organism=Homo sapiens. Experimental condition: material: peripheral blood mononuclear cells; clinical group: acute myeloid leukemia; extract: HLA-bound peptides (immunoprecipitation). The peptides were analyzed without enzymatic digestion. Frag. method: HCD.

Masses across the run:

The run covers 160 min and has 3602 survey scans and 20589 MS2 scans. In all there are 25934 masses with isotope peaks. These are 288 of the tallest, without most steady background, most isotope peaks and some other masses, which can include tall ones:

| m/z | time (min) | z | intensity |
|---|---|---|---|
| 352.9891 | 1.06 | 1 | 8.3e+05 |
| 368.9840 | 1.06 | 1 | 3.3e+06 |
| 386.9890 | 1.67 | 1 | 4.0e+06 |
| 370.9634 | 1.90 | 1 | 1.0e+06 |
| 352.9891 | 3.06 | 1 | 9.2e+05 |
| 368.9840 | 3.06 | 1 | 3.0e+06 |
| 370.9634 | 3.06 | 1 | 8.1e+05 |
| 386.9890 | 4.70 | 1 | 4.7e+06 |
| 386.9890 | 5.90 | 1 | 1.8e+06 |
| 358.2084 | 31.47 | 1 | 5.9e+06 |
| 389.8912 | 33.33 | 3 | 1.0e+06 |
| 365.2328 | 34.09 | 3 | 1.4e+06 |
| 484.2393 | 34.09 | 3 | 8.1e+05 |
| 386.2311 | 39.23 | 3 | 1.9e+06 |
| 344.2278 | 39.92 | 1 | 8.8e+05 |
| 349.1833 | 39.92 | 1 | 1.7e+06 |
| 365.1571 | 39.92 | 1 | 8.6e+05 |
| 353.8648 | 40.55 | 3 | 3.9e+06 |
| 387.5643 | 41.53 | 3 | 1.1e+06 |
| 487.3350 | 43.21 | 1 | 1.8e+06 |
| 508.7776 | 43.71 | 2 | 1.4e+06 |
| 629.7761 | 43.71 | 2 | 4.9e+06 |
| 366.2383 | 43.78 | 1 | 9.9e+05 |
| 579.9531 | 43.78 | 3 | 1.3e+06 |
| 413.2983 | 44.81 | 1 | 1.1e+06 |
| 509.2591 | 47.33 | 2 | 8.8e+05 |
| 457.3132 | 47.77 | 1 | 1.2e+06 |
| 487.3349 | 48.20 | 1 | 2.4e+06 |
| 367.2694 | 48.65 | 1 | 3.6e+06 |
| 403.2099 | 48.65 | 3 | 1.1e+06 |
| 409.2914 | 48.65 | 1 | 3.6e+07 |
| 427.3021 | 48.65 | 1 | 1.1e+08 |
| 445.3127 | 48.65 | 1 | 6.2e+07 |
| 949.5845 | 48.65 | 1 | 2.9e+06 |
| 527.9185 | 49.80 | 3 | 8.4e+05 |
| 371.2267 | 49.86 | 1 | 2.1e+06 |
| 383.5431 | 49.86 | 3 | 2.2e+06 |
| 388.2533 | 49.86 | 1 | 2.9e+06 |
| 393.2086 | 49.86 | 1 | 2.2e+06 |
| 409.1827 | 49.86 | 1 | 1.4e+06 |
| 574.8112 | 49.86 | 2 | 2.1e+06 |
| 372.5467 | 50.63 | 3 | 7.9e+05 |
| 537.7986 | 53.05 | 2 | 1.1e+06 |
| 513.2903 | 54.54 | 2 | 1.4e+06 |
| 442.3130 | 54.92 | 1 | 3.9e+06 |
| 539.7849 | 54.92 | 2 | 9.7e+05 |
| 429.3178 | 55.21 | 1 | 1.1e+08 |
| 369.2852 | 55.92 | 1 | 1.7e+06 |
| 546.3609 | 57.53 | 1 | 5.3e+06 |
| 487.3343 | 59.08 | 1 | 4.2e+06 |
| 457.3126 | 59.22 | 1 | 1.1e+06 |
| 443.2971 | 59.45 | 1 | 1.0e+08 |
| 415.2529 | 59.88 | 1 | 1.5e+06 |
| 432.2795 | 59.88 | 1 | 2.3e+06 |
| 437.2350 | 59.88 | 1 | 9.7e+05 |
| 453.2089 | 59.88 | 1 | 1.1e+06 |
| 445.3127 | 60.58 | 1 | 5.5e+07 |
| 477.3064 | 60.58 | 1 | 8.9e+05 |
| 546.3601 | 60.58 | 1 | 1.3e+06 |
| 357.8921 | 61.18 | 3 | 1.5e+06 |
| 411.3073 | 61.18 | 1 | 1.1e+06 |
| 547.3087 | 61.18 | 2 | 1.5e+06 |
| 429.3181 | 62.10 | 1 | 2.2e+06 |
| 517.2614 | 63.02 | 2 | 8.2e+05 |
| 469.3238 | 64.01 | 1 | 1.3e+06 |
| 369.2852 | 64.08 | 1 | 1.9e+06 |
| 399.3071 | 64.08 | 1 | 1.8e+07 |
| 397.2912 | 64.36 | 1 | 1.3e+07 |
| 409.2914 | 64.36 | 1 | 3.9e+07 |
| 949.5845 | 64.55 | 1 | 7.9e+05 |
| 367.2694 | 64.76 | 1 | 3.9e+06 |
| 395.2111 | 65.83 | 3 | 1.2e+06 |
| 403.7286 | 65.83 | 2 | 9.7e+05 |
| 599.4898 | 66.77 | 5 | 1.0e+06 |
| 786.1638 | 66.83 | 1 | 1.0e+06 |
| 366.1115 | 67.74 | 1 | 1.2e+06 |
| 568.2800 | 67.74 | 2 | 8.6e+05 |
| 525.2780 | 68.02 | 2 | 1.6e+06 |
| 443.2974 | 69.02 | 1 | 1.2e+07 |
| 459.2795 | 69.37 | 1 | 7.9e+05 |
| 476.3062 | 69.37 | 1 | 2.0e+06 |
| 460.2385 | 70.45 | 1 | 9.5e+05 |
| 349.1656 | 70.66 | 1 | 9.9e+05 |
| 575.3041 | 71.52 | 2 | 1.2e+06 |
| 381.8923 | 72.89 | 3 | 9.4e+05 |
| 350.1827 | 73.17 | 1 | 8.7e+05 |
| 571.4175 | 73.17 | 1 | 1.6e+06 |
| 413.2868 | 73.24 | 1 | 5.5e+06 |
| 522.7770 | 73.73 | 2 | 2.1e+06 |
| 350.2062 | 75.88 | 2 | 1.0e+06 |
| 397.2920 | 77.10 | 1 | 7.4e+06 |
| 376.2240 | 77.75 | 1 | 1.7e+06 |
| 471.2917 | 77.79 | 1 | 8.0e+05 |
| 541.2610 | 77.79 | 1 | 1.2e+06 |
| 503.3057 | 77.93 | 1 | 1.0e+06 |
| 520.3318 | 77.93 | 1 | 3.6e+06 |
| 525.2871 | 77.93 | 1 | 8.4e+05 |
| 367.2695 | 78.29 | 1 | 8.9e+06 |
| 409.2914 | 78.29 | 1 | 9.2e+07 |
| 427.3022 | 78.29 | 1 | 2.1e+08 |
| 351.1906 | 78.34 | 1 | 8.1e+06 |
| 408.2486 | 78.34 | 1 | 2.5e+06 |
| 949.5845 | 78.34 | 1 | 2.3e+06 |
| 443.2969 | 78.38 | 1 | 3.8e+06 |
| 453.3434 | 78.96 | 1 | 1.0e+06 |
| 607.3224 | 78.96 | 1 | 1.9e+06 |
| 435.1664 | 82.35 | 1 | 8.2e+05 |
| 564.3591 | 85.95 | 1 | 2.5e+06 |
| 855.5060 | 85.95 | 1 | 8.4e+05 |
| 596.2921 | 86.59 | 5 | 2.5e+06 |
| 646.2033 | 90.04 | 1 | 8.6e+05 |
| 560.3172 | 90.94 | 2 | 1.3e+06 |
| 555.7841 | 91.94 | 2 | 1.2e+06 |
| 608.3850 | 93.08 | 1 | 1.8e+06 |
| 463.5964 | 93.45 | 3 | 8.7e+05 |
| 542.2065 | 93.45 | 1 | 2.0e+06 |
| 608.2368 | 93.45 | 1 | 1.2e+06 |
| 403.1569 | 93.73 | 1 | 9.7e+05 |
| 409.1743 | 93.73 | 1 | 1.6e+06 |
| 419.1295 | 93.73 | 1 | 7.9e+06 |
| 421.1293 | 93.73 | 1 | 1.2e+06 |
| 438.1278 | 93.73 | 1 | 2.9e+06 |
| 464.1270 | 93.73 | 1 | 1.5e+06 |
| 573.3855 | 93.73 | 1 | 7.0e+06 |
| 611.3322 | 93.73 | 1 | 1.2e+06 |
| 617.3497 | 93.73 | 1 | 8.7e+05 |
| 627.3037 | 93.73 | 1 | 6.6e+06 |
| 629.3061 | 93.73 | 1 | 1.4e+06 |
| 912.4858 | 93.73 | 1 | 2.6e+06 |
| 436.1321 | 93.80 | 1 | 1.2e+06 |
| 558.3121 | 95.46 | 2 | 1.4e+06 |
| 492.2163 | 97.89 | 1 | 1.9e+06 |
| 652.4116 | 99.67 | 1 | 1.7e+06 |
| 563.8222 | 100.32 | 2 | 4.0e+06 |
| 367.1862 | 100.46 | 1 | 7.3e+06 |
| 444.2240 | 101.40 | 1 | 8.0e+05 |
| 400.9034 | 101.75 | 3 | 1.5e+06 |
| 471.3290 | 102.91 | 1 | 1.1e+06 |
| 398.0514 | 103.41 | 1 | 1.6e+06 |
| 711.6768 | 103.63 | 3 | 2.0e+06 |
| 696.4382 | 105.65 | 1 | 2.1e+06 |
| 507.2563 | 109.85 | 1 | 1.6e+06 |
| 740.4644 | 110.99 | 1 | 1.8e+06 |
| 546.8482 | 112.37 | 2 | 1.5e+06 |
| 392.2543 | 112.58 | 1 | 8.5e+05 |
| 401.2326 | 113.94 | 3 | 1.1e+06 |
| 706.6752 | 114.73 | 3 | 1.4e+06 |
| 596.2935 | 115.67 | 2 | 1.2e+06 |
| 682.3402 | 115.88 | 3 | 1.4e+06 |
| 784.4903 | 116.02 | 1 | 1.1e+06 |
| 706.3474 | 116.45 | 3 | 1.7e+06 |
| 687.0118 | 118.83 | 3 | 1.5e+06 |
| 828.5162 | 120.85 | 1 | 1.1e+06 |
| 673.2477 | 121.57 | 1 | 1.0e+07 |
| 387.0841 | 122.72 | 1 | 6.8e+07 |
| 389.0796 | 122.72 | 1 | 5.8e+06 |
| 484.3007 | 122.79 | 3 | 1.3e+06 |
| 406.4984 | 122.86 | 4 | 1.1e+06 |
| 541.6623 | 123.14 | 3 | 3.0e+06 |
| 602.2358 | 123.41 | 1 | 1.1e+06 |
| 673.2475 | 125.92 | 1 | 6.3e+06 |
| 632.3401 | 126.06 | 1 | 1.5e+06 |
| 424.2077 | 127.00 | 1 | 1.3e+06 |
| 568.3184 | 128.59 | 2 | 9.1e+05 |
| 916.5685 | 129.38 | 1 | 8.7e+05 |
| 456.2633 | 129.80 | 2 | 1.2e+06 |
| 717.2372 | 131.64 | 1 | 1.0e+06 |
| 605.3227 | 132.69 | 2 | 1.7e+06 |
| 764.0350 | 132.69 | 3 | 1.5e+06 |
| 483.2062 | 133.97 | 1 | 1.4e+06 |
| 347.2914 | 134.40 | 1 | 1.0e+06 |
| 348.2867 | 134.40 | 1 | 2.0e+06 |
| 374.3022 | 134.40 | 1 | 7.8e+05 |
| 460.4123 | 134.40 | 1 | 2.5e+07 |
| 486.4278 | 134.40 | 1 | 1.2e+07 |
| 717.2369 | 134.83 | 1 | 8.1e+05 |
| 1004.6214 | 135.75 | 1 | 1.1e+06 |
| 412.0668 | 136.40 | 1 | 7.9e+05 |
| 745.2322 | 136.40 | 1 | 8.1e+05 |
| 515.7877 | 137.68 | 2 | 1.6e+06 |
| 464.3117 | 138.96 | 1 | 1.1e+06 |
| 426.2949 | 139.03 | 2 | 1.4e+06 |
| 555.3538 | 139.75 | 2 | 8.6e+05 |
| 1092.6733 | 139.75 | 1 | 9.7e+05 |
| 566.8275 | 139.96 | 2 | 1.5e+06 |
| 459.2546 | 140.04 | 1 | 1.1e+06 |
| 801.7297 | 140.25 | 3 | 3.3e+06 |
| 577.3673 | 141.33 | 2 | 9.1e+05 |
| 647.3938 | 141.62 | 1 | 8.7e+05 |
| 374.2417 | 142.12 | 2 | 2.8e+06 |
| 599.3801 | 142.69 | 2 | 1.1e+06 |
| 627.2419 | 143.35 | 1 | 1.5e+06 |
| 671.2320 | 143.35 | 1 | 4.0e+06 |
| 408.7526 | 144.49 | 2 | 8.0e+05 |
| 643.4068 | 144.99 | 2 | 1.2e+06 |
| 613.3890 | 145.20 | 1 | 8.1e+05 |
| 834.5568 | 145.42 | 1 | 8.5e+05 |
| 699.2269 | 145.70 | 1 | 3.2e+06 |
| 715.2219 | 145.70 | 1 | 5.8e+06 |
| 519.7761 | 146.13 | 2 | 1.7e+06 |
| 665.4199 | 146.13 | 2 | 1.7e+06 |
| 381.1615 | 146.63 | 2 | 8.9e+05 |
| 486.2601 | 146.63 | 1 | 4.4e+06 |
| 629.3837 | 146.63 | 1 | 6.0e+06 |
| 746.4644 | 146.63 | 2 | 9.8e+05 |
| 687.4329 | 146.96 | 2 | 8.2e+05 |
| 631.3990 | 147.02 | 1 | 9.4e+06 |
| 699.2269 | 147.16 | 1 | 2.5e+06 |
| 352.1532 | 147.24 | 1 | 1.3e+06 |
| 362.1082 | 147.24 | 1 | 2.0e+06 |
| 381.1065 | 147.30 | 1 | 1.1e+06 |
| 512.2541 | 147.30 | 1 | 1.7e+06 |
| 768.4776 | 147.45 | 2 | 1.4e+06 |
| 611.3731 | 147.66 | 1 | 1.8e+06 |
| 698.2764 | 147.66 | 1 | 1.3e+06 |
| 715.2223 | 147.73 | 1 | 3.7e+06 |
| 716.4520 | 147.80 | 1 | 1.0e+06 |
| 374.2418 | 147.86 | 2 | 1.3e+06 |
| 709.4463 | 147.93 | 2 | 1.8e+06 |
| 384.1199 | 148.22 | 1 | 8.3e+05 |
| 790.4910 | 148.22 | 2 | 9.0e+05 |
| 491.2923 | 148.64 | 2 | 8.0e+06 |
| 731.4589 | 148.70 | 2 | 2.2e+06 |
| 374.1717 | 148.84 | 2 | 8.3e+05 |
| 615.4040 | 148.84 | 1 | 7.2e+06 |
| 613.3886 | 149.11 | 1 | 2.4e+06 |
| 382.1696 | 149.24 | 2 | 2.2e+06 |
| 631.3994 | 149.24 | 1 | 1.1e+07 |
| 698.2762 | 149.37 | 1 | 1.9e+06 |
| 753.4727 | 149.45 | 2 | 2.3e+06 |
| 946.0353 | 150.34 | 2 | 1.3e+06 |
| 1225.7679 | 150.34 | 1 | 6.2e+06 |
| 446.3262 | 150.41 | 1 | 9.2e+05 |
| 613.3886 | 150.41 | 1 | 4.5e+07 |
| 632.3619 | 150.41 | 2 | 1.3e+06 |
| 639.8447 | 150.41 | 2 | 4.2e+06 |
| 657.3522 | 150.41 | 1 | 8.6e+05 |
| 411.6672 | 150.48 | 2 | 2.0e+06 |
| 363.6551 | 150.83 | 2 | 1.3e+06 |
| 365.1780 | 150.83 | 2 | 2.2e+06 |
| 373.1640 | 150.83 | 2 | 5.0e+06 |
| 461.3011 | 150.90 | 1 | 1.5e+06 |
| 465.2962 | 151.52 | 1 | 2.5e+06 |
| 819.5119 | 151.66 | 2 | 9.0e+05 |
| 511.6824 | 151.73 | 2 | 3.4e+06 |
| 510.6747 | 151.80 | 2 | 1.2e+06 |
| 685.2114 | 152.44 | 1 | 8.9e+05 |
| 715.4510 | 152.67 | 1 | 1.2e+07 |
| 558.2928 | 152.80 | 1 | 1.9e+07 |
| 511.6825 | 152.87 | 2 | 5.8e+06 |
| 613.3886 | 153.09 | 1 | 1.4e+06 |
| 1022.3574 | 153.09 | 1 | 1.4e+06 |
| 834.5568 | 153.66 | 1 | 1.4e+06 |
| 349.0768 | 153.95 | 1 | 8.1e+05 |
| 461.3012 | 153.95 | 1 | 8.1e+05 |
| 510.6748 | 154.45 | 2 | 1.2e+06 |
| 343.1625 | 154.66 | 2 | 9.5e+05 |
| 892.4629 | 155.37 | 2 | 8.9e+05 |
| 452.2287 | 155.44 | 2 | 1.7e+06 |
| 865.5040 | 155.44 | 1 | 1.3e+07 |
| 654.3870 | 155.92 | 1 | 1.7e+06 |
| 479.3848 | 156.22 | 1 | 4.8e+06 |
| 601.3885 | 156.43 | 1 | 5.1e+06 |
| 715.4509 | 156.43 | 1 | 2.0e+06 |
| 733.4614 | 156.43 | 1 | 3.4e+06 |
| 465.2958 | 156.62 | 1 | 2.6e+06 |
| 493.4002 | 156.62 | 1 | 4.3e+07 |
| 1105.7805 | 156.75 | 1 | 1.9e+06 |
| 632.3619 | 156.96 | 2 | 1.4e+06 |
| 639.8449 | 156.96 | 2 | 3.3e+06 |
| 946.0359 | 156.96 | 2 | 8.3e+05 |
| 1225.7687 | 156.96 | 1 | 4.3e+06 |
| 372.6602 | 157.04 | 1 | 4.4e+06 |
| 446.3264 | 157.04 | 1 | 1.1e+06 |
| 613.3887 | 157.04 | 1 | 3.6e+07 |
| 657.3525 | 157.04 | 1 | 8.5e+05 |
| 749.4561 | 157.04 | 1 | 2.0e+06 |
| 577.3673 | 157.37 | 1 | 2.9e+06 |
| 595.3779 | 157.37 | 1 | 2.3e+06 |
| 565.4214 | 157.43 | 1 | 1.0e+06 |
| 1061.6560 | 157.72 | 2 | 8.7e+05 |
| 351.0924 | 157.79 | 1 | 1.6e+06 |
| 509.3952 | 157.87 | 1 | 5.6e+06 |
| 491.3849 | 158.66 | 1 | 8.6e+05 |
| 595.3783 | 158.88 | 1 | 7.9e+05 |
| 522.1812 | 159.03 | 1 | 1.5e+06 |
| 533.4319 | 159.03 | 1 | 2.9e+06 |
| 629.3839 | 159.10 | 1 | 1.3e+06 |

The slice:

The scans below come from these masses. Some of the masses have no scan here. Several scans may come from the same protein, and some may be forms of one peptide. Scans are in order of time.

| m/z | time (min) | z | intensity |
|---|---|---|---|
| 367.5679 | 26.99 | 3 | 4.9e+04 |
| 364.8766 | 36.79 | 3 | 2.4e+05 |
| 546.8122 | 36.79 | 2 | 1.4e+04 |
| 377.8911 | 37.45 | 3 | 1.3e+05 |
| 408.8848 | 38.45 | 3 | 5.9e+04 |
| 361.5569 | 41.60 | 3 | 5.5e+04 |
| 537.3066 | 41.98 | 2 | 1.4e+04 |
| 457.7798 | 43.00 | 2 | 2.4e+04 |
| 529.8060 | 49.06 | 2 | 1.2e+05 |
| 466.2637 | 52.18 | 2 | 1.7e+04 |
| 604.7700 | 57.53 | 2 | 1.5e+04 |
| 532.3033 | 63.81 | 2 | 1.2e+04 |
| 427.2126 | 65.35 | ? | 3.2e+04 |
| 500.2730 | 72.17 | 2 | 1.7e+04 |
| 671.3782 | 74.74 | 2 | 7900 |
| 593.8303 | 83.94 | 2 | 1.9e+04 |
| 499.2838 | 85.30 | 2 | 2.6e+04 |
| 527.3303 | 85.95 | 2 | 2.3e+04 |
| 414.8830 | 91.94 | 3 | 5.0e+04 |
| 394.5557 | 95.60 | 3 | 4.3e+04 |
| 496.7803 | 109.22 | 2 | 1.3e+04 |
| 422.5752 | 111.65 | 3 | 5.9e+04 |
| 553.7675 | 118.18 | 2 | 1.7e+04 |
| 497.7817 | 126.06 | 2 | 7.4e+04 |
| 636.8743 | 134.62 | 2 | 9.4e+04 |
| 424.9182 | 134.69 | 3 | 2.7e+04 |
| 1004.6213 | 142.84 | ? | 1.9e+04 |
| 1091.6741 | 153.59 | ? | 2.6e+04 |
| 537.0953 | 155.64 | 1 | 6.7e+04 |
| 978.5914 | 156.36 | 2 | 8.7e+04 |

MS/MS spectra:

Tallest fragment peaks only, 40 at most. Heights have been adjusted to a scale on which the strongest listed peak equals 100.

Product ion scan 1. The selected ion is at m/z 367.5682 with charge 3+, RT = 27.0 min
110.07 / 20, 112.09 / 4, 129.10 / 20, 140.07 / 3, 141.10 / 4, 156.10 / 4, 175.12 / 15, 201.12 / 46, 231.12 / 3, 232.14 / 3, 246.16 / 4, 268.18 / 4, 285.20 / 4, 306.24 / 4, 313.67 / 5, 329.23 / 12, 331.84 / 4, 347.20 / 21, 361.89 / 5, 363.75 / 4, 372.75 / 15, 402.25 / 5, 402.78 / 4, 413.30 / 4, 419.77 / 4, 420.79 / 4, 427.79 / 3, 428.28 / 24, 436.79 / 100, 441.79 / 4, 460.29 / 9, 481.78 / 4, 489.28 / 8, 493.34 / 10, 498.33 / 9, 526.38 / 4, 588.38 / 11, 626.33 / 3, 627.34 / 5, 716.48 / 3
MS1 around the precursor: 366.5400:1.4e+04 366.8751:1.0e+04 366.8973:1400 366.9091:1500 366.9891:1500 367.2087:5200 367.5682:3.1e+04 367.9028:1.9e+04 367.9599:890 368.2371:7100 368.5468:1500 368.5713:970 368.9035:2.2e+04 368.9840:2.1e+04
Peak labels: 175.12 y1 +R, 246.16 y2 +A, 347.20 y3 +T, 460.29 y4 +L, 588.38 y5 +K, 372.75 y6++ +R, 436.79 y7++ +K, 493.34 y8++ +I, 329.23 y8+++, 427.79 y7-H2O++, 419.77 b7-NH3++, 201.12 a2, 361.89 p-NH3+++, 285.20 internal KR, 413.30 internal KRK, 526.38 internal IKRK, 112.09 imm R-NH3
Candidate: DIKRKLTAR (prob. 0.99)
From: Coatomer subunit beta' (COPB2, P35606)

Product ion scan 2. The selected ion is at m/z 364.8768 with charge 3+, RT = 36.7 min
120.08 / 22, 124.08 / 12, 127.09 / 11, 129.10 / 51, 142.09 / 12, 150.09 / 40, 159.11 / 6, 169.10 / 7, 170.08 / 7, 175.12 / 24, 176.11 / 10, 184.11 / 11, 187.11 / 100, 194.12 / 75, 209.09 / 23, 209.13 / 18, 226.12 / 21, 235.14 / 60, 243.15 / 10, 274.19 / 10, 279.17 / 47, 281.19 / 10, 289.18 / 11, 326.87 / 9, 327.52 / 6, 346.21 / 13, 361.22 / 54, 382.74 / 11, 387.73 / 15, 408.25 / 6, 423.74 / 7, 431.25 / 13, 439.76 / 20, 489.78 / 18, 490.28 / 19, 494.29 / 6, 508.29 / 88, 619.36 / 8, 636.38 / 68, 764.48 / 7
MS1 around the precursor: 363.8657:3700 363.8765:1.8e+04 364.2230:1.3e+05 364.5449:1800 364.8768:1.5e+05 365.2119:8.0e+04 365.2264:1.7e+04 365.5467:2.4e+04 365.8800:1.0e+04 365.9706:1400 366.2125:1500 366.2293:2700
Peak labels: 175.12 y1 +R, 274.19 y2 +V, 361.22 y3 +S, 508.29 y4 +F, 636.38 y5 +K, 764.48 y6 +K, 382.74 y6++, 439.76 y7++ +N, 490.28 y4-H2O, 619.36 y5-NH3, 431.25 y7-NH3++, 187.11 a2, 243.15 internal NK, 120.08 imm F
Candidate: DVNKKFSVR (prob. 0.99)
From: Vacuolar protein sorting-associated protein 26A (VPS26A, O75436)

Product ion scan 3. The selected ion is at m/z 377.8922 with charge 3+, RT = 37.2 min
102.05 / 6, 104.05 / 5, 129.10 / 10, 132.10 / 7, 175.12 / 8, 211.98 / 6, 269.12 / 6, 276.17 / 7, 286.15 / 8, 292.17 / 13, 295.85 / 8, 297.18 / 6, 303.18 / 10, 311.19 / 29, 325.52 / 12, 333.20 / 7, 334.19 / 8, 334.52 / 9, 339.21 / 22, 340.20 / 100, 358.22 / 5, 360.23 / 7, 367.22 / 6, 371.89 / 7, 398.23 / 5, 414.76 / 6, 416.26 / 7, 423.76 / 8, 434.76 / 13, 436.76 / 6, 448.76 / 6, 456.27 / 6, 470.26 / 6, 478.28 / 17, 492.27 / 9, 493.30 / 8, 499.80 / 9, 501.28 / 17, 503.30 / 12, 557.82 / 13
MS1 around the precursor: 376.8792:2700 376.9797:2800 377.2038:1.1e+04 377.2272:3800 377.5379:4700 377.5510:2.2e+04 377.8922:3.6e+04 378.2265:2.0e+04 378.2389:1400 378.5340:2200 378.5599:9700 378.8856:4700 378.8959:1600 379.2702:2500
Peak labels: 132.10 y1 +L, 423.76 y7++, 286.15 b2 +ER, 414.76 y7-H2O++, 493.30 y8-NH3++, 269.12 b2-NH3, 398.23 b6-NH3++, 448.76 b7-NH3++, 492.27 b8-NH3++, 102.05 a1, 371.89 p-H2O+++
Candidate: ERTLRRTSL (prob. 0.90)
From: AT-rich interactive domain-containing protein 4A (ARID4A, P29374)

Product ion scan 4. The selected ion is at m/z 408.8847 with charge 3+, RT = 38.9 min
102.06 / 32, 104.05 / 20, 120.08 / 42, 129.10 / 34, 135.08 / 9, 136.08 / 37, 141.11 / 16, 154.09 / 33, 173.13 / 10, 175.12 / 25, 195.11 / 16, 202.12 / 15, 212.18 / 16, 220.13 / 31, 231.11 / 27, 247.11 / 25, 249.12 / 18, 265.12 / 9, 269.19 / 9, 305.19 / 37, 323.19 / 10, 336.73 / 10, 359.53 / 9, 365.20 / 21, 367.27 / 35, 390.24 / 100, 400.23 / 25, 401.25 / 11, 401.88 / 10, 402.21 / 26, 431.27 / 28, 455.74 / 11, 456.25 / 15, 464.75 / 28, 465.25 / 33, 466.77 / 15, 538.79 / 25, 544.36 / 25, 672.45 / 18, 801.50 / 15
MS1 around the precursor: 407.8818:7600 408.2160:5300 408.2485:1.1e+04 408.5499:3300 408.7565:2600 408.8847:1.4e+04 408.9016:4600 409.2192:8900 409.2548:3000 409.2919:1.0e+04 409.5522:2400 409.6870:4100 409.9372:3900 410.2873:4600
Peak labels: 175.12 y1 +R, 431.27 y3 +KQ, 544.36 y4 +I, 672.45 y5 +K, 336.73 y5++, 801.50 y6 +E, 401.25 y6++, 466.77 y7++ +M, 102.06 a1, 265.12 a2, 104.05 imm M, 136.08 imm Y
Candidate: EYMEKIKQR (prob. 0.99)
From: Histone deacetylase 2 (HDAC2, Q92769)

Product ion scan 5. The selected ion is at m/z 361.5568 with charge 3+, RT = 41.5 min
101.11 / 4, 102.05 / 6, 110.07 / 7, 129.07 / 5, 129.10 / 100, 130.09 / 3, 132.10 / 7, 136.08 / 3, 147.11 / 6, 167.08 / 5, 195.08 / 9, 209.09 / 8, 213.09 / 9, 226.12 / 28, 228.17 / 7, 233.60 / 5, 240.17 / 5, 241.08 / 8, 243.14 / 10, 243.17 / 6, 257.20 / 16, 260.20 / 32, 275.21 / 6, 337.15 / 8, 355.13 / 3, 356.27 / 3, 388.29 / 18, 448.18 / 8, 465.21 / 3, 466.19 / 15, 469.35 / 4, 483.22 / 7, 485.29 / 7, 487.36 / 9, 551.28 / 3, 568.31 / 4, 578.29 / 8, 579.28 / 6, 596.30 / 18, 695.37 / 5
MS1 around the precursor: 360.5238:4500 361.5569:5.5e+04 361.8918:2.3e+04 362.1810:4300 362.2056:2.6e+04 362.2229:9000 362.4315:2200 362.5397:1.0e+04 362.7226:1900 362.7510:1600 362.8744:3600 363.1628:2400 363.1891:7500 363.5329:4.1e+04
Peak labels: 132.10 y1 +L, 260.20 y2 +K, 487.36 y4 +KV, 483.22 b5, 596.30 b6 +L, 243.17 y2-NH3, 469.35 y4-H2O, 465.21 b5-H2O, 466.19 b5-NH3, 578.29 b6-H2O, 579.28 b6-NH3, 568.31 a6, 356.27 internal KVK, 101.11 imm K, 102.05 imm E
Candidate: QAPEGLKVKL (prob. 0.80); or QAPEGLVKKL (prob. 0.05)
The peaks leave doubt about the order of one residue pair.
From: Zinc finger protein 609 (ZNF609, O15014), if the peptide is right

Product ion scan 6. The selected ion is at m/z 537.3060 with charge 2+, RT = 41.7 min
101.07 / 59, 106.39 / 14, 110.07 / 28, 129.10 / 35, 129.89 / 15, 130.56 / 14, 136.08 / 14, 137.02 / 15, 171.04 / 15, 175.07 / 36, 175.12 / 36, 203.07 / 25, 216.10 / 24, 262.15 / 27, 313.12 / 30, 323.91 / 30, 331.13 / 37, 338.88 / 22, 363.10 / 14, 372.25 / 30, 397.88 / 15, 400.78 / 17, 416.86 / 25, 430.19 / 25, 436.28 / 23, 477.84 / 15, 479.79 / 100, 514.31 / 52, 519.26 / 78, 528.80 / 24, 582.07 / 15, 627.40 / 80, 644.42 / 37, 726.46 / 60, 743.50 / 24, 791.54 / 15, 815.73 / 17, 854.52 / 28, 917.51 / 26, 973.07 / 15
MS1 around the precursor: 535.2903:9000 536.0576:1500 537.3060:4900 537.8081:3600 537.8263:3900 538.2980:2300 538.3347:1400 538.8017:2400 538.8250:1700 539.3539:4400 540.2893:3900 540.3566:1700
Peak labels: 175.12 y1 +R, 262.15 y2 +S, 644.42 y5 +LIR, 743.50 y6 +V, 372.25 y6++, 436.28 y7++ +Q, 479.79 y8++ +S, 203.07 b2 +DS, 331.13 b3 +Q, 430.19 b4 +V, 514.31 y4-NH3, 627.40 y5-NH3, 726.46 y6-NH3, 854.52 y7-NH3, 313.12 b3-H2O, 175.07 a2, 528.80 p-NH3++, 216.10 internal SQ, 101.07 imm Q
Candidate: DSQVLIRSR (prob. 0.99)
From: ER membrane protein complex subunit 3 (EMC3, Q9P0I2)

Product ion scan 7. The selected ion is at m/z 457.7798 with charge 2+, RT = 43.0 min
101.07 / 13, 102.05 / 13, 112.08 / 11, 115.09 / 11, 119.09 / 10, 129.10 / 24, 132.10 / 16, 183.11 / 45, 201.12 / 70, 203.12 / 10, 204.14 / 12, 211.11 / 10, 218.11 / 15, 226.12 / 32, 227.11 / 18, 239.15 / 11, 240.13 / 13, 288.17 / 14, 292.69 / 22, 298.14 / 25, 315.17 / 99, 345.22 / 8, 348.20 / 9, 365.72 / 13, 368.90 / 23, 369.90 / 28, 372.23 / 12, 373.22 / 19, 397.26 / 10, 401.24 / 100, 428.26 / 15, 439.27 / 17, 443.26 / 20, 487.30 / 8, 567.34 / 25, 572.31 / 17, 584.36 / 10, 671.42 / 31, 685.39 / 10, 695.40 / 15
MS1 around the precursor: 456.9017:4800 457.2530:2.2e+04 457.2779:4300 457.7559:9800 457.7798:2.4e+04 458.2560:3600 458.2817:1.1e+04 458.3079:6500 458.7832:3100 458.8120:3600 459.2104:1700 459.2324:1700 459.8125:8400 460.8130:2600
Peak labels: 132.10 y1 +L, 487.30 y4 +RQA, 671.42 y6 +AL, 428.26 b4, 584.36 b5 +R, 292.69 b5++, 227.11 b2-NH3, 567.34 b5-NH3, 695.40 b6-NH3, 348.20 b6-NH3++, 101.07 imm Q
Candidate: SRALRQAL (prob. 0.95)
From: Inositol-tetrakisphosphate 1-kinase (ITPK1, Q13572)

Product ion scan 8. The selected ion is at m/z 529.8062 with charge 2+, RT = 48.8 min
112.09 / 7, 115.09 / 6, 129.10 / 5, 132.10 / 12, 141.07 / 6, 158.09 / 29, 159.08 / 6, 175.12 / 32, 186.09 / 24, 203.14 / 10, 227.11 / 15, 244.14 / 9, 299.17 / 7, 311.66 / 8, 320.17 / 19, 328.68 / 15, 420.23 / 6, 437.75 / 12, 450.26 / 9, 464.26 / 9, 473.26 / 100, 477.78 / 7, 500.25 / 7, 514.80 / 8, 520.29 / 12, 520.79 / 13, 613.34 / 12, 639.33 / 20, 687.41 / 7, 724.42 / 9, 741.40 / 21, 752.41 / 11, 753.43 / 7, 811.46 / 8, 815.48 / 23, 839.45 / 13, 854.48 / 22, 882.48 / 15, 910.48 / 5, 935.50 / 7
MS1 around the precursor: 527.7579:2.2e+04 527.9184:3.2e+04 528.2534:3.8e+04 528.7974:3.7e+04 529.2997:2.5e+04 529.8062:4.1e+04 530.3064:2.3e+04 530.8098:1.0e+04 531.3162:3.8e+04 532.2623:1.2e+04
Peak labels: 132.10 y1 +L, 203.14 y2 +A, 687.41 y6, 815.48 y7 +Q, 244.14 b2 +SR, 328.68 b5++ +QQR, 464.26 b8++ +LSA, 477.78 y8-NH3++, 227.11 b2-NH3, 639.33 b5-NH3, 320.17 b5-NH3++, 752.41 b6-NH3, 839.45 b7-NH3, 420.23 b7-NH3++, 910.48 b8-NH3, 112.09 imm R-NH3
Candidate: SRQQRLSAL (prob. 0.99)
From: DDB1- and CUL4-associated factor 5 (DCAF5, Q96JK2)

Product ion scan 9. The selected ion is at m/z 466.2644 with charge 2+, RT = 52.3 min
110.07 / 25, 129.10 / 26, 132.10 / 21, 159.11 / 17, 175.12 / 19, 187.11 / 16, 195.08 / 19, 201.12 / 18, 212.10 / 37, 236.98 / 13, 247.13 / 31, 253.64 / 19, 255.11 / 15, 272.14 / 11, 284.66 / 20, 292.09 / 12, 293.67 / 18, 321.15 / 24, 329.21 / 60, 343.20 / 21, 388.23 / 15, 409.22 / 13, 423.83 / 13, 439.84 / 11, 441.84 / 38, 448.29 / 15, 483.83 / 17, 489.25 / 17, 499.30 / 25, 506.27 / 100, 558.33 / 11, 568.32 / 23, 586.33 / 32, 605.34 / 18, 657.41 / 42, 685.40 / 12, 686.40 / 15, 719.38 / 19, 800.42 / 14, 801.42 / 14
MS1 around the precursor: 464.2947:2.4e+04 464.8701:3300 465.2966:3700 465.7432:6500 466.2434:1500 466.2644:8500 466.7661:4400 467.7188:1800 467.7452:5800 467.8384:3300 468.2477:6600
Peak labels: 132.10 y1 +L, 247.13 y2 +D, 272.14 b2 +DR, 499.30 b4 +VK, 586.33 b5 +S, 293.67 b5++, 685.40 b6 +V, 343.20 b6++, 800.42 b7 +D, 255.11 b2-NH3, 568.32 b5-H2O, 284.66 b5-H2O++, 558.33 a5, 657.41 a6, 801.42 b7 isotope
Candidate: DRVKSVDL (prob. 0.90)
From: Coatomer subunit beta' (COPB2, P35606)

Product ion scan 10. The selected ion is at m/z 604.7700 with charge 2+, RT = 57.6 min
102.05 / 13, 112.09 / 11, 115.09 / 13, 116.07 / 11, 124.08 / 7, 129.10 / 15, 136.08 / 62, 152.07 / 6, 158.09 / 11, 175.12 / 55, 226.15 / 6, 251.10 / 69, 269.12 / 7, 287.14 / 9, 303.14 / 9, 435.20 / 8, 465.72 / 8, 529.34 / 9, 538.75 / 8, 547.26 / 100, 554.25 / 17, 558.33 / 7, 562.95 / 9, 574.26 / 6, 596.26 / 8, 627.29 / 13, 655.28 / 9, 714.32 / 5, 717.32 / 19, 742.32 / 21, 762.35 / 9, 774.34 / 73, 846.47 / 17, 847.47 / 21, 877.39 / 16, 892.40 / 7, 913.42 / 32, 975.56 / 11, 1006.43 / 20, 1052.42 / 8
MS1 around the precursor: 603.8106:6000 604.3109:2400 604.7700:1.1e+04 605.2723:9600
Peak labels: 175.12 y1 +R, 554.25 y4 +SYE, 717.32 y5 +Y, 774.34 y6 +G, 465.72 y7++ +R, 547.26 y8++ +Y, 435.20 b3 +DYR, 655.28 b5 +GY, 742.32 b6 +S, 158.09 y1-NH3, 287.14 y2-NH3, 913.42 y7-NH3, 538.75 y8-NH3++, 251.10 a2, 627.29 a5, 714.32 a6, 596.26 p-NH3++, 102.05 imm E, 112.09 imm R-NH3, 136.08 imm Y
Candidate: DYRGYSYER (prob. 0.99)
From: Chromodomain-helicase-DNA-binding protein 1-like (CHD1L, Q86WJ1)

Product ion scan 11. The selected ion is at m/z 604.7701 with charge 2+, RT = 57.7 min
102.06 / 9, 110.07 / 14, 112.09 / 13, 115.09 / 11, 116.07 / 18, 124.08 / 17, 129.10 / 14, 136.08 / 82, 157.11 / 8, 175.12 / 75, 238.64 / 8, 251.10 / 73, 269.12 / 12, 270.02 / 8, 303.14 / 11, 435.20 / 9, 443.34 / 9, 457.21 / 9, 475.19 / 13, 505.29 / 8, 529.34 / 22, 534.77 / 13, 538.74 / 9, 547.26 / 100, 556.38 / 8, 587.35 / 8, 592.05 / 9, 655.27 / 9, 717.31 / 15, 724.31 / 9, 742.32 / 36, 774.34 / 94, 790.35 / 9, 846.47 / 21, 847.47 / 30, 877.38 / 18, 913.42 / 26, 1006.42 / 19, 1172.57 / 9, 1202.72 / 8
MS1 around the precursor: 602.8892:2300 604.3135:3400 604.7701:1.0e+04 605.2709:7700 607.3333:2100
Same precursor as scan 10 and at about the same time. Recurring here: that scan's b3, b5, b6, y1, y5, y6 and y8++.
Peak labels: 175.12 y1 +R, 717.31 y5, 774.34 y6 +G, 547.26 y8++ +YR, 435.20 b3 +DYR, 655.27 b5 +GY, 742.32 b6 +S, 157.11 y1-H2O, 913.42 y7-NH3, 457.21 y7-NH3++, 538.74 y8-NH3++, 475.19 b4-NH3, 724.31 b6-H2O, 251.10 a2, 102.06 imm E, 112.09 imm R-NH3, 136.08 imm Y
Candidate: DYRGYSYER (prob. 0.99)
From: Chromodomain-helicase-DNA-binding protein 1-like (CHD1L, Q86WJ1)

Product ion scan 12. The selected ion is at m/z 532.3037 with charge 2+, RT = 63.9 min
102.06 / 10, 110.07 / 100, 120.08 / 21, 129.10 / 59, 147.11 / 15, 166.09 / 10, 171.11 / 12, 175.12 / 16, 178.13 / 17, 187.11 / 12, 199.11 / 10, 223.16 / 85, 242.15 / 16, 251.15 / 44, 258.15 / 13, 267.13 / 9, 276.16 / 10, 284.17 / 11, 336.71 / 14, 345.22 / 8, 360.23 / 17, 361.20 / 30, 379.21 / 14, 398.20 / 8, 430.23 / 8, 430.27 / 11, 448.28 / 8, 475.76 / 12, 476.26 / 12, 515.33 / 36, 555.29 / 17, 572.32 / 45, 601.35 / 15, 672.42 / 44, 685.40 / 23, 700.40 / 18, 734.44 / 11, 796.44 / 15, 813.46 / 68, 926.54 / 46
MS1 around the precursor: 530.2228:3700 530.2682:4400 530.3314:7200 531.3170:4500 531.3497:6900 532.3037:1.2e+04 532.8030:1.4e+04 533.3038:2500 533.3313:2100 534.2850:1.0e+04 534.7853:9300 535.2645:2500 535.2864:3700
Peak labels: 175.12 y1 +R, 572.32 y5, 685.40 y6 +L, 813.46 y7 +Q, 926.54 y8 +L, 251.15 b2 +HL, 379.21 b3 +Q, 555.29 y5-NH3, 796.44 y7-NH3, 361.20 b3-H2O, 223.16 a2, 171.11 internal PT-CO, 199.11 internal PT, 242.15 internal LQ, 398.20 internal PTAQ, 110.07 imm H
Candidate: HLQLPTAQR (prob. 0.99)
From: TNF receptor-associated factor 6 (TRAF6, Q9Y4K3)

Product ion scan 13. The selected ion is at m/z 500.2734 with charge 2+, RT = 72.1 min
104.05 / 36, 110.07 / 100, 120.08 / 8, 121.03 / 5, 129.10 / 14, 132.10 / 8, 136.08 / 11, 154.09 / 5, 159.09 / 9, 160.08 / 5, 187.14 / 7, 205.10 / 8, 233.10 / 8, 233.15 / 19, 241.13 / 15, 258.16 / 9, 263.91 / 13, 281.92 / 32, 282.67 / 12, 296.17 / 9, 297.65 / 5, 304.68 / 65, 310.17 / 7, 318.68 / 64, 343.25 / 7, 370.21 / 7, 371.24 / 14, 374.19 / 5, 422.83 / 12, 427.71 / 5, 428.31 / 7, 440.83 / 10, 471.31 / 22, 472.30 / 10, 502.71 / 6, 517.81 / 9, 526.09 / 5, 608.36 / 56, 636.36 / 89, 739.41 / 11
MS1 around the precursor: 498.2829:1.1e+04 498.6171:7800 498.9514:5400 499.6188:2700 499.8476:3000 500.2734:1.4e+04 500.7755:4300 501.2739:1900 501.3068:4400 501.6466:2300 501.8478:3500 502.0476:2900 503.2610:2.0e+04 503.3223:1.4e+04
Peak labels: 132.10 y1 +L, 233.15 y2 +T, 258.16 b2 +TR, 371.24 b3 +L, 636.36 b5 +QH, 318.68 b5++, 241.13 b2-NH3, 310.17 b5-NH3++, 343.25 a3, 608.36 a5, 205.10 internal MT-CO, 233.10 internal MT, 104.05 imm M, 110.07 imm H
Candidate: TRLQHMTL (prob. 0.95)
From: N-acylneuraminate-9-phosphatase (NANP, Q8TBE9)

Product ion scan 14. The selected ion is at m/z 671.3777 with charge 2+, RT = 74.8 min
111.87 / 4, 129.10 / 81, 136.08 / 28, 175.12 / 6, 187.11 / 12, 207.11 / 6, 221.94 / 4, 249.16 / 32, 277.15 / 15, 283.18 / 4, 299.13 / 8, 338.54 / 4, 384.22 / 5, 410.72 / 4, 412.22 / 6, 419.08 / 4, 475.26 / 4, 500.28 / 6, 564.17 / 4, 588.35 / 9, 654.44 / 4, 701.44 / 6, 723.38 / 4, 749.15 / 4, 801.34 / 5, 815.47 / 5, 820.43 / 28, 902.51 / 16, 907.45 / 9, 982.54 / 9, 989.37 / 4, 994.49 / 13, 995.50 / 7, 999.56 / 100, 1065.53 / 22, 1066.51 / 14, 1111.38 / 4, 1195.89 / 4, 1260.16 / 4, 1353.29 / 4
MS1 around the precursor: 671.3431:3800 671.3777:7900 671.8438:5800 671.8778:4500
Peak labels: 175.12 y1 +R, 475.26 y4 +VNS, 588.35 y5 +L, 701.44 y6 +I, 815.47 y7 +N, 902.51 y8 +S, 999.56 y9 +P, 500.28 y9++, 982.54 y9-NH3, 187.11 a2, 299.13 internal PSN, 412.22 internal PSNI
Candidate: DVKPSNILVNSR (prob. 0.99)
From: Dual specificity mitogen-activated protein kinase kinase 2 (MAP2K2, P36507) (or a close relative)

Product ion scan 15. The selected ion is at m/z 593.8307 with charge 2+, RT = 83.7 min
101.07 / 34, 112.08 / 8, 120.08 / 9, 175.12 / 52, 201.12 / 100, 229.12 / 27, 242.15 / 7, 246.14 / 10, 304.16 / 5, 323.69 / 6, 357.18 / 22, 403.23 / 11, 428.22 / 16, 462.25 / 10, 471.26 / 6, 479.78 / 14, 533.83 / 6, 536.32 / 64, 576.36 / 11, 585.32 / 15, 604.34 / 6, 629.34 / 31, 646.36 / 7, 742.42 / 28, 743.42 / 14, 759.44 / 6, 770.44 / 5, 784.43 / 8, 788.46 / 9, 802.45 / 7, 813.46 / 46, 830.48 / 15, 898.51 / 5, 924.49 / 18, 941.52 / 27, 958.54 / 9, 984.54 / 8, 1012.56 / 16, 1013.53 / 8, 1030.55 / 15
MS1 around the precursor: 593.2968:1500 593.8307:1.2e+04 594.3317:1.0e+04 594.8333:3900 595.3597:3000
Peak labels: 175.12 y1 +R, 304.16 y2 +E, 403.23 y3 +V, 646.36 y5 +SR, 323.69 y5++, 759.44 y6 +L, 830.48 y7 +A, 958.54 y8 +Q, 479.78 y8++, 536.32 y9++ +L, 229.12 b2 +DL, 357.18 b3 +Q, 428.22 b4 +A, 784.43 b7 +LSR, 1012.56 b9 +VE, 629.34 y5-NH3, 742.42 y6-NH3, 813.46 y7-NH3, 941.52 y8-NH3, 471.26 y8-NH3++, 201.12 a2, 984.54 a9, 585.32 p-NH3++, 242.15 internal LQ, 101.07 imm Q
Candidate: DLQALSRVER (prob. 0.99)
From: Sarcoplasmic/endoplasmic reticulum calcium ATPase 3 (ATP2A3, Q93084)

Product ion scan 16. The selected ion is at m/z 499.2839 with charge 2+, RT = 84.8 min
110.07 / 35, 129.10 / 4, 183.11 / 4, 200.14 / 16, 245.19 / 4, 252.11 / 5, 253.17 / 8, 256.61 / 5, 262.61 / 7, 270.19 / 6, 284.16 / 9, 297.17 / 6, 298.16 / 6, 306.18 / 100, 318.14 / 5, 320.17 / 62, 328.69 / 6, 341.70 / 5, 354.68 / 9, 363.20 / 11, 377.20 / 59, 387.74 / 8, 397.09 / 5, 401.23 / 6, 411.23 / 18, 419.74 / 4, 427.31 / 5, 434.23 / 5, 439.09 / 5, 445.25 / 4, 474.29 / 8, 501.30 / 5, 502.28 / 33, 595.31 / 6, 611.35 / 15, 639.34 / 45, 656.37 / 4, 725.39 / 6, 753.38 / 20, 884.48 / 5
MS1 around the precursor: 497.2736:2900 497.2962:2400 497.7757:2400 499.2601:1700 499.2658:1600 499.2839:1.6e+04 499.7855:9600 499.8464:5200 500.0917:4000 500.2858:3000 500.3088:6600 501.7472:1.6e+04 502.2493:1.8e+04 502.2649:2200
Peak labels: 245.19 y2 +LL, 884.48 y7, 270.19 b2 +IR, 401.23 b3 +M, 502.28 b4 +T, 639.34 b5 +H, 320.17 b5++, 753.38 b6 +N, 377.20 b6++, 434.23 y7-NH3++, 253.17 b2-NH3, 474.29 a4, 611.35 a5, 725.39 a6, 252.11 internal HN, 110.07 imm H
Candidate: IRMTHNLL (prob. 0.99)
From: Histone deacetylase 2 (HDAC2, Q92769) (or a close relative)

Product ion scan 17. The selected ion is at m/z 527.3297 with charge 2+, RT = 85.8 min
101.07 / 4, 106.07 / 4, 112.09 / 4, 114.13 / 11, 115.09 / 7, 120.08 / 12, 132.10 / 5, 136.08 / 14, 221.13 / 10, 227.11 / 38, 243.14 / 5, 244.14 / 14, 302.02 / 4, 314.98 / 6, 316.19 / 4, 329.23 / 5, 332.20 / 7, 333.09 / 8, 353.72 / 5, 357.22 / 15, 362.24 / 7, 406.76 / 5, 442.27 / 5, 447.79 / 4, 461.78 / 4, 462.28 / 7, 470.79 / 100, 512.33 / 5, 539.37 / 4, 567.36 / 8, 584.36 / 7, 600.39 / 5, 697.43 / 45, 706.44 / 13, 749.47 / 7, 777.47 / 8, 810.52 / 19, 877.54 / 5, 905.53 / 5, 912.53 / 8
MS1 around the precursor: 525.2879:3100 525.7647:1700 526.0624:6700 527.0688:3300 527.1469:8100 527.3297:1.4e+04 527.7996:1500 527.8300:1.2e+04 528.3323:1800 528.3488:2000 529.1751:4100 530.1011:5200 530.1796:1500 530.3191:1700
Peak labels: 132.10 y1 +I, 600.39 y5, 697.43 y6 +P, 810.52 y7 +L, 244.14 b2 +SR, 357.22 b3 +L, 567.36 b5 +PL, 362.24 b6++ +R, 461.78 b8++ +AQ, 243.14 y2-NH3, 227.11 b2-NH3, 706.44 b6-NH3, 353.72 b6-NH3++, 777.47 b7-NH3, 905.53 b8-NH3, 329.23 a3, 539.37 a5, 101.07 imm Q, 112.09 imm R-NH3
Candidate: SRLPLRAQI (prob. 0.99)
From: Kinesin-like protein KIF11 (KIF11, P52732)

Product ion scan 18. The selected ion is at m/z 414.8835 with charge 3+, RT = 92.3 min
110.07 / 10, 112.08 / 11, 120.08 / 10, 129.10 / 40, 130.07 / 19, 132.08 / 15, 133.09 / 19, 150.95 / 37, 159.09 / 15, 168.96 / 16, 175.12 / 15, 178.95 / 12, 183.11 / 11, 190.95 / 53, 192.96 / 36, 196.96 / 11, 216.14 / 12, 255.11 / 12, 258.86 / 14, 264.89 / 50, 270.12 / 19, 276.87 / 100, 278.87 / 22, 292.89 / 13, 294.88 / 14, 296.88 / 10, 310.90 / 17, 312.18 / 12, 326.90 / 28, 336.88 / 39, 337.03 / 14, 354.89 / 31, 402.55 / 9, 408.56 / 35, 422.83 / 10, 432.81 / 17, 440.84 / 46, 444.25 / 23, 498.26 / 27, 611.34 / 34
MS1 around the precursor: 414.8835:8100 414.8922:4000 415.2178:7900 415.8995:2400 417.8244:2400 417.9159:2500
Peak labels: 175.12 y1 +R, 312.18 y2 +H, 498.26 y3 +W, 611.34 y4 +L, 110.07 imm H, 159.09 imm W
Candidate: EWTSKLWHR (prob. 0.90)
From: Vacuole membrane protein 1 (VMP1, Q96GC9)

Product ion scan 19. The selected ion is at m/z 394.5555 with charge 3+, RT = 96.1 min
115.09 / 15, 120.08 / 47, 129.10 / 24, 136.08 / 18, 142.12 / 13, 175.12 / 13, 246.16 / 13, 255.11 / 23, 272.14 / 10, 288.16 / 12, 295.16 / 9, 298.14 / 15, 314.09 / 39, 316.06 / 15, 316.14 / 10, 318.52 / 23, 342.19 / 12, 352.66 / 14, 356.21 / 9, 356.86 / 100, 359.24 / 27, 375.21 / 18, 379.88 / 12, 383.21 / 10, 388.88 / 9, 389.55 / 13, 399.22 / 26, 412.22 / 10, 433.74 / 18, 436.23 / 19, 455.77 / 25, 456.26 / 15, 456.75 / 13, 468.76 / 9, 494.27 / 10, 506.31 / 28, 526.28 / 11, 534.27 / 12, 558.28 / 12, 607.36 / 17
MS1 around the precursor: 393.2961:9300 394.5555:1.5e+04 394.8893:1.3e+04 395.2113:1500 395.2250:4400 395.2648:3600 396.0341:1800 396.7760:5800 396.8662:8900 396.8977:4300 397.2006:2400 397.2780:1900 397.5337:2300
Peak labels: 359.24 y3 +ARL, 506.31 y4 +F, 607.36 y5 +T, 455.77 y7++ +FR, 272.14 b2 +DR, 288.16 b4++ +FR, 412.22 b6++ +TF, 255.11 b2-NH3, 558.28 b4-NH3, 388.88 p-NH3+++, 120.08 imm F
Candidate: DRFRTFARL (prob. 0.99)
From: Chromodomain-helicase-DNA-binding protein 8 (CHD8, Q9HCK8)

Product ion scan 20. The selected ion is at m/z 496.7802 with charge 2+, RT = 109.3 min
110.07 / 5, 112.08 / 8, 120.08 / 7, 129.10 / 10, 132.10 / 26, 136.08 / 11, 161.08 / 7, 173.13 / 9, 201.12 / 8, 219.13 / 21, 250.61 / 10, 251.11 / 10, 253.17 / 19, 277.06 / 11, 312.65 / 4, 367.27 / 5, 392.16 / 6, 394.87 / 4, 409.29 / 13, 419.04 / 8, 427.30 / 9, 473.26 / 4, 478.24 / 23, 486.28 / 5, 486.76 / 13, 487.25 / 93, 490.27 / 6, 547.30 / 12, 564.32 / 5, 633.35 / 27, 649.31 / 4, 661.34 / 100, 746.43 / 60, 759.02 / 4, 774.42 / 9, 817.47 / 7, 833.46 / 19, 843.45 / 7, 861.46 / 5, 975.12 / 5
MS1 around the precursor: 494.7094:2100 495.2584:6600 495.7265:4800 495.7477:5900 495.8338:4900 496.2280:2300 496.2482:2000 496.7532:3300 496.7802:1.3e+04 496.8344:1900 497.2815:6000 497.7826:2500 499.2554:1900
Peak labels: 132.10 y1 +L, 219.13 y2 +S, 490.27 b4, 547.30 b5 +G, 661.34 b6 +N, 774.42 b7 +L, 861.46 b8 +S, 201.12 y2-H2O, 253.17 b2-NH3, 843.45 b8-H2O, 746.43 a7, 833.46 a8, 392.16 internal YGGN, 136.08 imm Y
Candidate: LRYGGNLSL (prob. 0.99)
From: DDB1- and CUL4-associated factor 5 (DCAF5, Q96JK2)

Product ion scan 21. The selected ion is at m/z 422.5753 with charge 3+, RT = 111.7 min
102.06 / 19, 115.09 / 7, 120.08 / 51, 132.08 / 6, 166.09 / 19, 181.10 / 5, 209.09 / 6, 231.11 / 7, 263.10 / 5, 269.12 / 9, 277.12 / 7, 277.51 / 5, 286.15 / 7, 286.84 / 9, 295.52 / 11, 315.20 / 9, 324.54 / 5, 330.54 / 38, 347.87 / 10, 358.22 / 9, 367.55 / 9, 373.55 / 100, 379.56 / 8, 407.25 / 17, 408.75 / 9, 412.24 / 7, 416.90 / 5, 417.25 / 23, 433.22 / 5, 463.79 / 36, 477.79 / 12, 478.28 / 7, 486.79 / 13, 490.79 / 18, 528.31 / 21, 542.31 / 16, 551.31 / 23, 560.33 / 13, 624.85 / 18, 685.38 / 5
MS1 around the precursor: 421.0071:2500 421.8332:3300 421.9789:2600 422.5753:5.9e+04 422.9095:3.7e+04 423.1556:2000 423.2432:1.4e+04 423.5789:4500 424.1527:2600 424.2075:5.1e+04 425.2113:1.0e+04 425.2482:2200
Peak labels: 166.09 y1 +F, 417.25 y6++, 490.79 y7++ +F, 379.56 y8+++ +R, 286.15 b2 +ER, 433.22 b3 +F, 277.12 y2-H2O, 560.33 y8-NH3++, 269.12 b2-NH3, 685.38 b5-NH3, 477.79 b7-NH3++, 542.31 b8-NH3++, 102.06 a1, 416.90 p-NH3+++, 120.08 imm F
Candidate: ERFLRRLEF (prob. 0.90)
From: Rho family-interacting cell polarization regulator 1 (RIPOR1, Q6ZS17)

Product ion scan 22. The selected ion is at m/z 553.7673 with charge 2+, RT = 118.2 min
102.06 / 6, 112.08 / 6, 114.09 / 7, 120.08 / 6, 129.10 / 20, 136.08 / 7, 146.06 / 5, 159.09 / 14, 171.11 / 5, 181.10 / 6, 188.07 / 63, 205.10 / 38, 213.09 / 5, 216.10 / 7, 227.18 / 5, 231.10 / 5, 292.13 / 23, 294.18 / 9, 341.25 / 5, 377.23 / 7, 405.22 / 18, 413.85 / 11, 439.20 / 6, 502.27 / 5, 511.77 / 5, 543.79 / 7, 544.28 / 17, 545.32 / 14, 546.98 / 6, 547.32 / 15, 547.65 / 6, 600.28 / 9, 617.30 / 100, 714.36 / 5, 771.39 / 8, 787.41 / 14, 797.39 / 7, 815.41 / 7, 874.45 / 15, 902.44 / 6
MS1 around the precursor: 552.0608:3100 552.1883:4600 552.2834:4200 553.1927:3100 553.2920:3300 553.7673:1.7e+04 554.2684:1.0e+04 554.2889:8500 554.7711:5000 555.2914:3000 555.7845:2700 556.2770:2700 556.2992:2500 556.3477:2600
Peak labels: 205.10 y1 +W, 292.13 y2 +S, 405.22 b3 +RTF, 502.27 b4 +P, 617.30 b5 +D, 714.36 b6 +P, 815.41 b7 +T, 902.44 b8 +S, 600.28 b5-NH3, 797.39 b7-H2O, 377.23 a3, 787.41 a7, 874.45 a8, 213.09 internal PD, 120.08 imm F, 159.09 imm W
Candidate: RTFPDPTSW (prob. 0.99)
From: Serine/threonine-protein kinase ATR (ATR, Q13535)

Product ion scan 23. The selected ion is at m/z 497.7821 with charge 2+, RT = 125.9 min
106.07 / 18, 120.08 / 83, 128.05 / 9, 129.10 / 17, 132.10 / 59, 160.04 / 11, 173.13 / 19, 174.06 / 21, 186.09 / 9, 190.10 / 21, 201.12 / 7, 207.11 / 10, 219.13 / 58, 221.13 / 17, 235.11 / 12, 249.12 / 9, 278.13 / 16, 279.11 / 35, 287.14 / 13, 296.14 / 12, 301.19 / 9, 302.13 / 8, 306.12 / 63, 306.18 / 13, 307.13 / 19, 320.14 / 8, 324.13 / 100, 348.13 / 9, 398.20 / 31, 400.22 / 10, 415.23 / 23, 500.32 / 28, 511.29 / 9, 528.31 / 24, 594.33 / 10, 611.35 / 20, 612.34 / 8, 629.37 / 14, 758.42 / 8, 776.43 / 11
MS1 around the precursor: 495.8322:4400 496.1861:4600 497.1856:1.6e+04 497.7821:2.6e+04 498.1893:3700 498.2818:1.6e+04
Peak labels: 132.10 y1 +L, 219.13 y2 +S, 301.19 b3 +KTA, 415.23 b4 +N, 528.31 b5 +I, 629.37 b6 +T, 776.43 b7 +F, 201.12 y2-H2O, 398.20 b4-NH3, 511.29 b5-NH3, 611.35 b6-H2O, 612.34 b6-NH3, 758.42 b7-H2O, 500.32 a5, 186.09 internal AN, 207.11 internal FS-CO, 221.13 internal TF-CO, 235.11 internal FS, 249.12 internal TF, 287.14 internal TAN, 400.22 internal TANI, 120.08 imm F
Candidate: KTANITFSL (prob. 0.99)
From: Serine/threonine-protein phosphatase 6 regulatory subunit 1 (PPP6R1, Q9UPN7)

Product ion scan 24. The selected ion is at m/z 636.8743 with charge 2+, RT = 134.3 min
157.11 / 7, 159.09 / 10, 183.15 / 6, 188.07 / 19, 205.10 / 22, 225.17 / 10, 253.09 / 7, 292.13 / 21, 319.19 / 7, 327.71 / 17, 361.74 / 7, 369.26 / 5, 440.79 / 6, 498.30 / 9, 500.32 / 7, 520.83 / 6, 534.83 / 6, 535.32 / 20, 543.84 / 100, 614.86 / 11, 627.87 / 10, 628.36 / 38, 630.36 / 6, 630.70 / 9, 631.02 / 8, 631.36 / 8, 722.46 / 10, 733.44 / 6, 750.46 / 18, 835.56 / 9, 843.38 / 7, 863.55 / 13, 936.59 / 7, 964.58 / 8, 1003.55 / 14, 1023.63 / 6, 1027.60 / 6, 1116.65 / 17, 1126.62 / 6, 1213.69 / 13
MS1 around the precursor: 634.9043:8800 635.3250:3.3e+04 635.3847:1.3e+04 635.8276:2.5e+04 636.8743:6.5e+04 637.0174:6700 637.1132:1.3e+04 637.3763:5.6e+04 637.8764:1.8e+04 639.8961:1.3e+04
Peak labels: 205.10 y1 +W, 292.13 y2 +S, 1003.55 y8, 1116.65 y9 +L, 369.26 b3 +RLV, 498.30 b4 +E, 327.71 b5++ +R, 440.79 b7++ +IL, 534.83 b9++ +TS, 319.19 b5-NH3++, 750.46 b6-NH3, 863.55 b7-NH3, 964.58 b8-NH3, 627.87 p-H2O++, 628.36 p-NH3++, 159.09 imm W
Candidate: RLVERILTSW (prob. 0.99)
From: Serine/threonine-protein phosphatase 6 regulatory subunit 1 (PPP6R1, Q9UPN7)

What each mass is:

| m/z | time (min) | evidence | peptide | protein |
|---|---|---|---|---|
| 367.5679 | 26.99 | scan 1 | DIKRKLTAR | COPB2 |
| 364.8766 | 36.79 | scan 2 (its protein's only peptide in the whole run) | DVNKKFSVR | VPS26A (rests on one peptide) |
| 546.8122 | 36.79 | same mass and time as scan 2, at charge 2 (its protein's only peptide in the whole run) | DVNKKFSVR | VPS26A (rests on one peptide) |
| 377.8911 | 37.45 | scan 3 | ERTLRRTSL | ARID4A |
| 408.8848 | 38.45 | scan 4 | EYMEKIKQR | HDAC2 |
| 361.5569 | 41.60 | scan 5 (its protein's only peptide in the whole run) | QAPEGLKVKL (uncertain) | ZNF609, if the peptide is right (rests on one peptide) |
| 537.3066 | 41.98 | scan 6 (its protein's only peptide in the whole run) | DSQVLIRSR | EMC3 (rests on one peptide) |
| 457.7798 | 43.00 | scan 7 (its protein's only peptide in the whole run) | SRALRQAL | ITPK1 (rests on one peptide) |
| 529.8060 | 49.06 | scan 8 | SRQQRLSAL | DCAF5 |
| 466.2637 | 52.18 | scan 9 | DRVKSVDL | COPB2 |
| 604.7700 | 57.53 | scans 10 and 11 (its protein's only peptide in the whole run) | DYRGYSYER | CHD1L (rests on one peptide) |
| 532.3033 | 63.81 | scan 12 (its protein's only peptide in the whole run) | HLQLPTAQR | TRAF6 (rests on one peptide) |
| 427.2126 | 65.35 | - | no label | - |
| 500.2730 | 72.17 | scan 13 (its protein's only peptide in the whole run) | TRLQHMTL | NANP (rests on one peptide) |
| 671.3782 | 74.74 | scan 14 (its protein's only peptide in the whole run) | DVKPSNILVNSR | MAP2K2 (or a close relative) (rests on one peptide) |
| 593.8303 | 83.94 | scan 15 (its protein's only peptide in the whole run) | DLQALSRVER | ATP2A3 (rests on one peptide) |
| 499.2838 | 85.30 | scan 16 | IRMTHNLL | HDAC2 (or a close relative) |
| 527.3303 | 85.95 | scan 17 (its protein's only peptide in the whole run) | SRLPLRAQI | KIF11 (rests on one peptide) |
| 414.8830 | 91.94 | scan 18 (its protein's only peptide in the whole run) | EWTSKLWHR | VMP1 (rests on one peptide) |
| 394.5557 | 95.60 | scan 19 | DRFRTFARL | CHD8 |
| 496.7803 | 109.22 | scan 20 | LRYGGNLSL | DCAF5 |
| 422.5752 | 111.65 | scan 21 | ERFLRRLEF | RIPOR1 |
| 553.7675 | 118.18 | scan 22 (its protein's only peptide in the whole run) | RTFPDPTSW | ATR (rests on one peptide) |
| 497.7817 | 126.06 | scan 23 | KTANITFSL | PPP6R1 |
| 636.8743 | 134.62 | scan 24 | RLVERILTSW | PPP6R1 |
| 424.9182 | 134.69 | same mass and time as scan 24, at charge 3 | RLVERILTSW | PPP6R1 |
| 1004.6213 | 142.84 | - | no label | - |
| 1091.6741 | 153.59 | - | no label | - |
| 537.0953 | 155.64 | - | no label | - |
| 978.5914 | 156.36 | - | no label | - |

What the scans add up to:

- Scans 1 and 9: 2 peptides of Coatomer subunit beta' (COPB2, P35606). These scans cover residues 6-14 and 16-23 of its 906 residues.
- Scans 4 and 16: 2 peptides of Histone deacetylase 2 (HDAC2, Q92769). These scans cover residues 36-43 and 358-366 of its 488 residues. 1 of the peptides could also come from a close relative.
- Scans 8 and 20: 2 peptides of DDB1- and CUL4-associated factor 5 (DCAF5, Q96JK2). These scans cover residues 225-233 and 508-516 of its 942 residues.
- Scans 23 and 24: 2 peptides of Serine/threonine-protein phosphatase 6 regulatory subunit 1 (PPP6R1, Q9UPN7). These scans cover residues 438-447 and 589-597 of its 881 residues.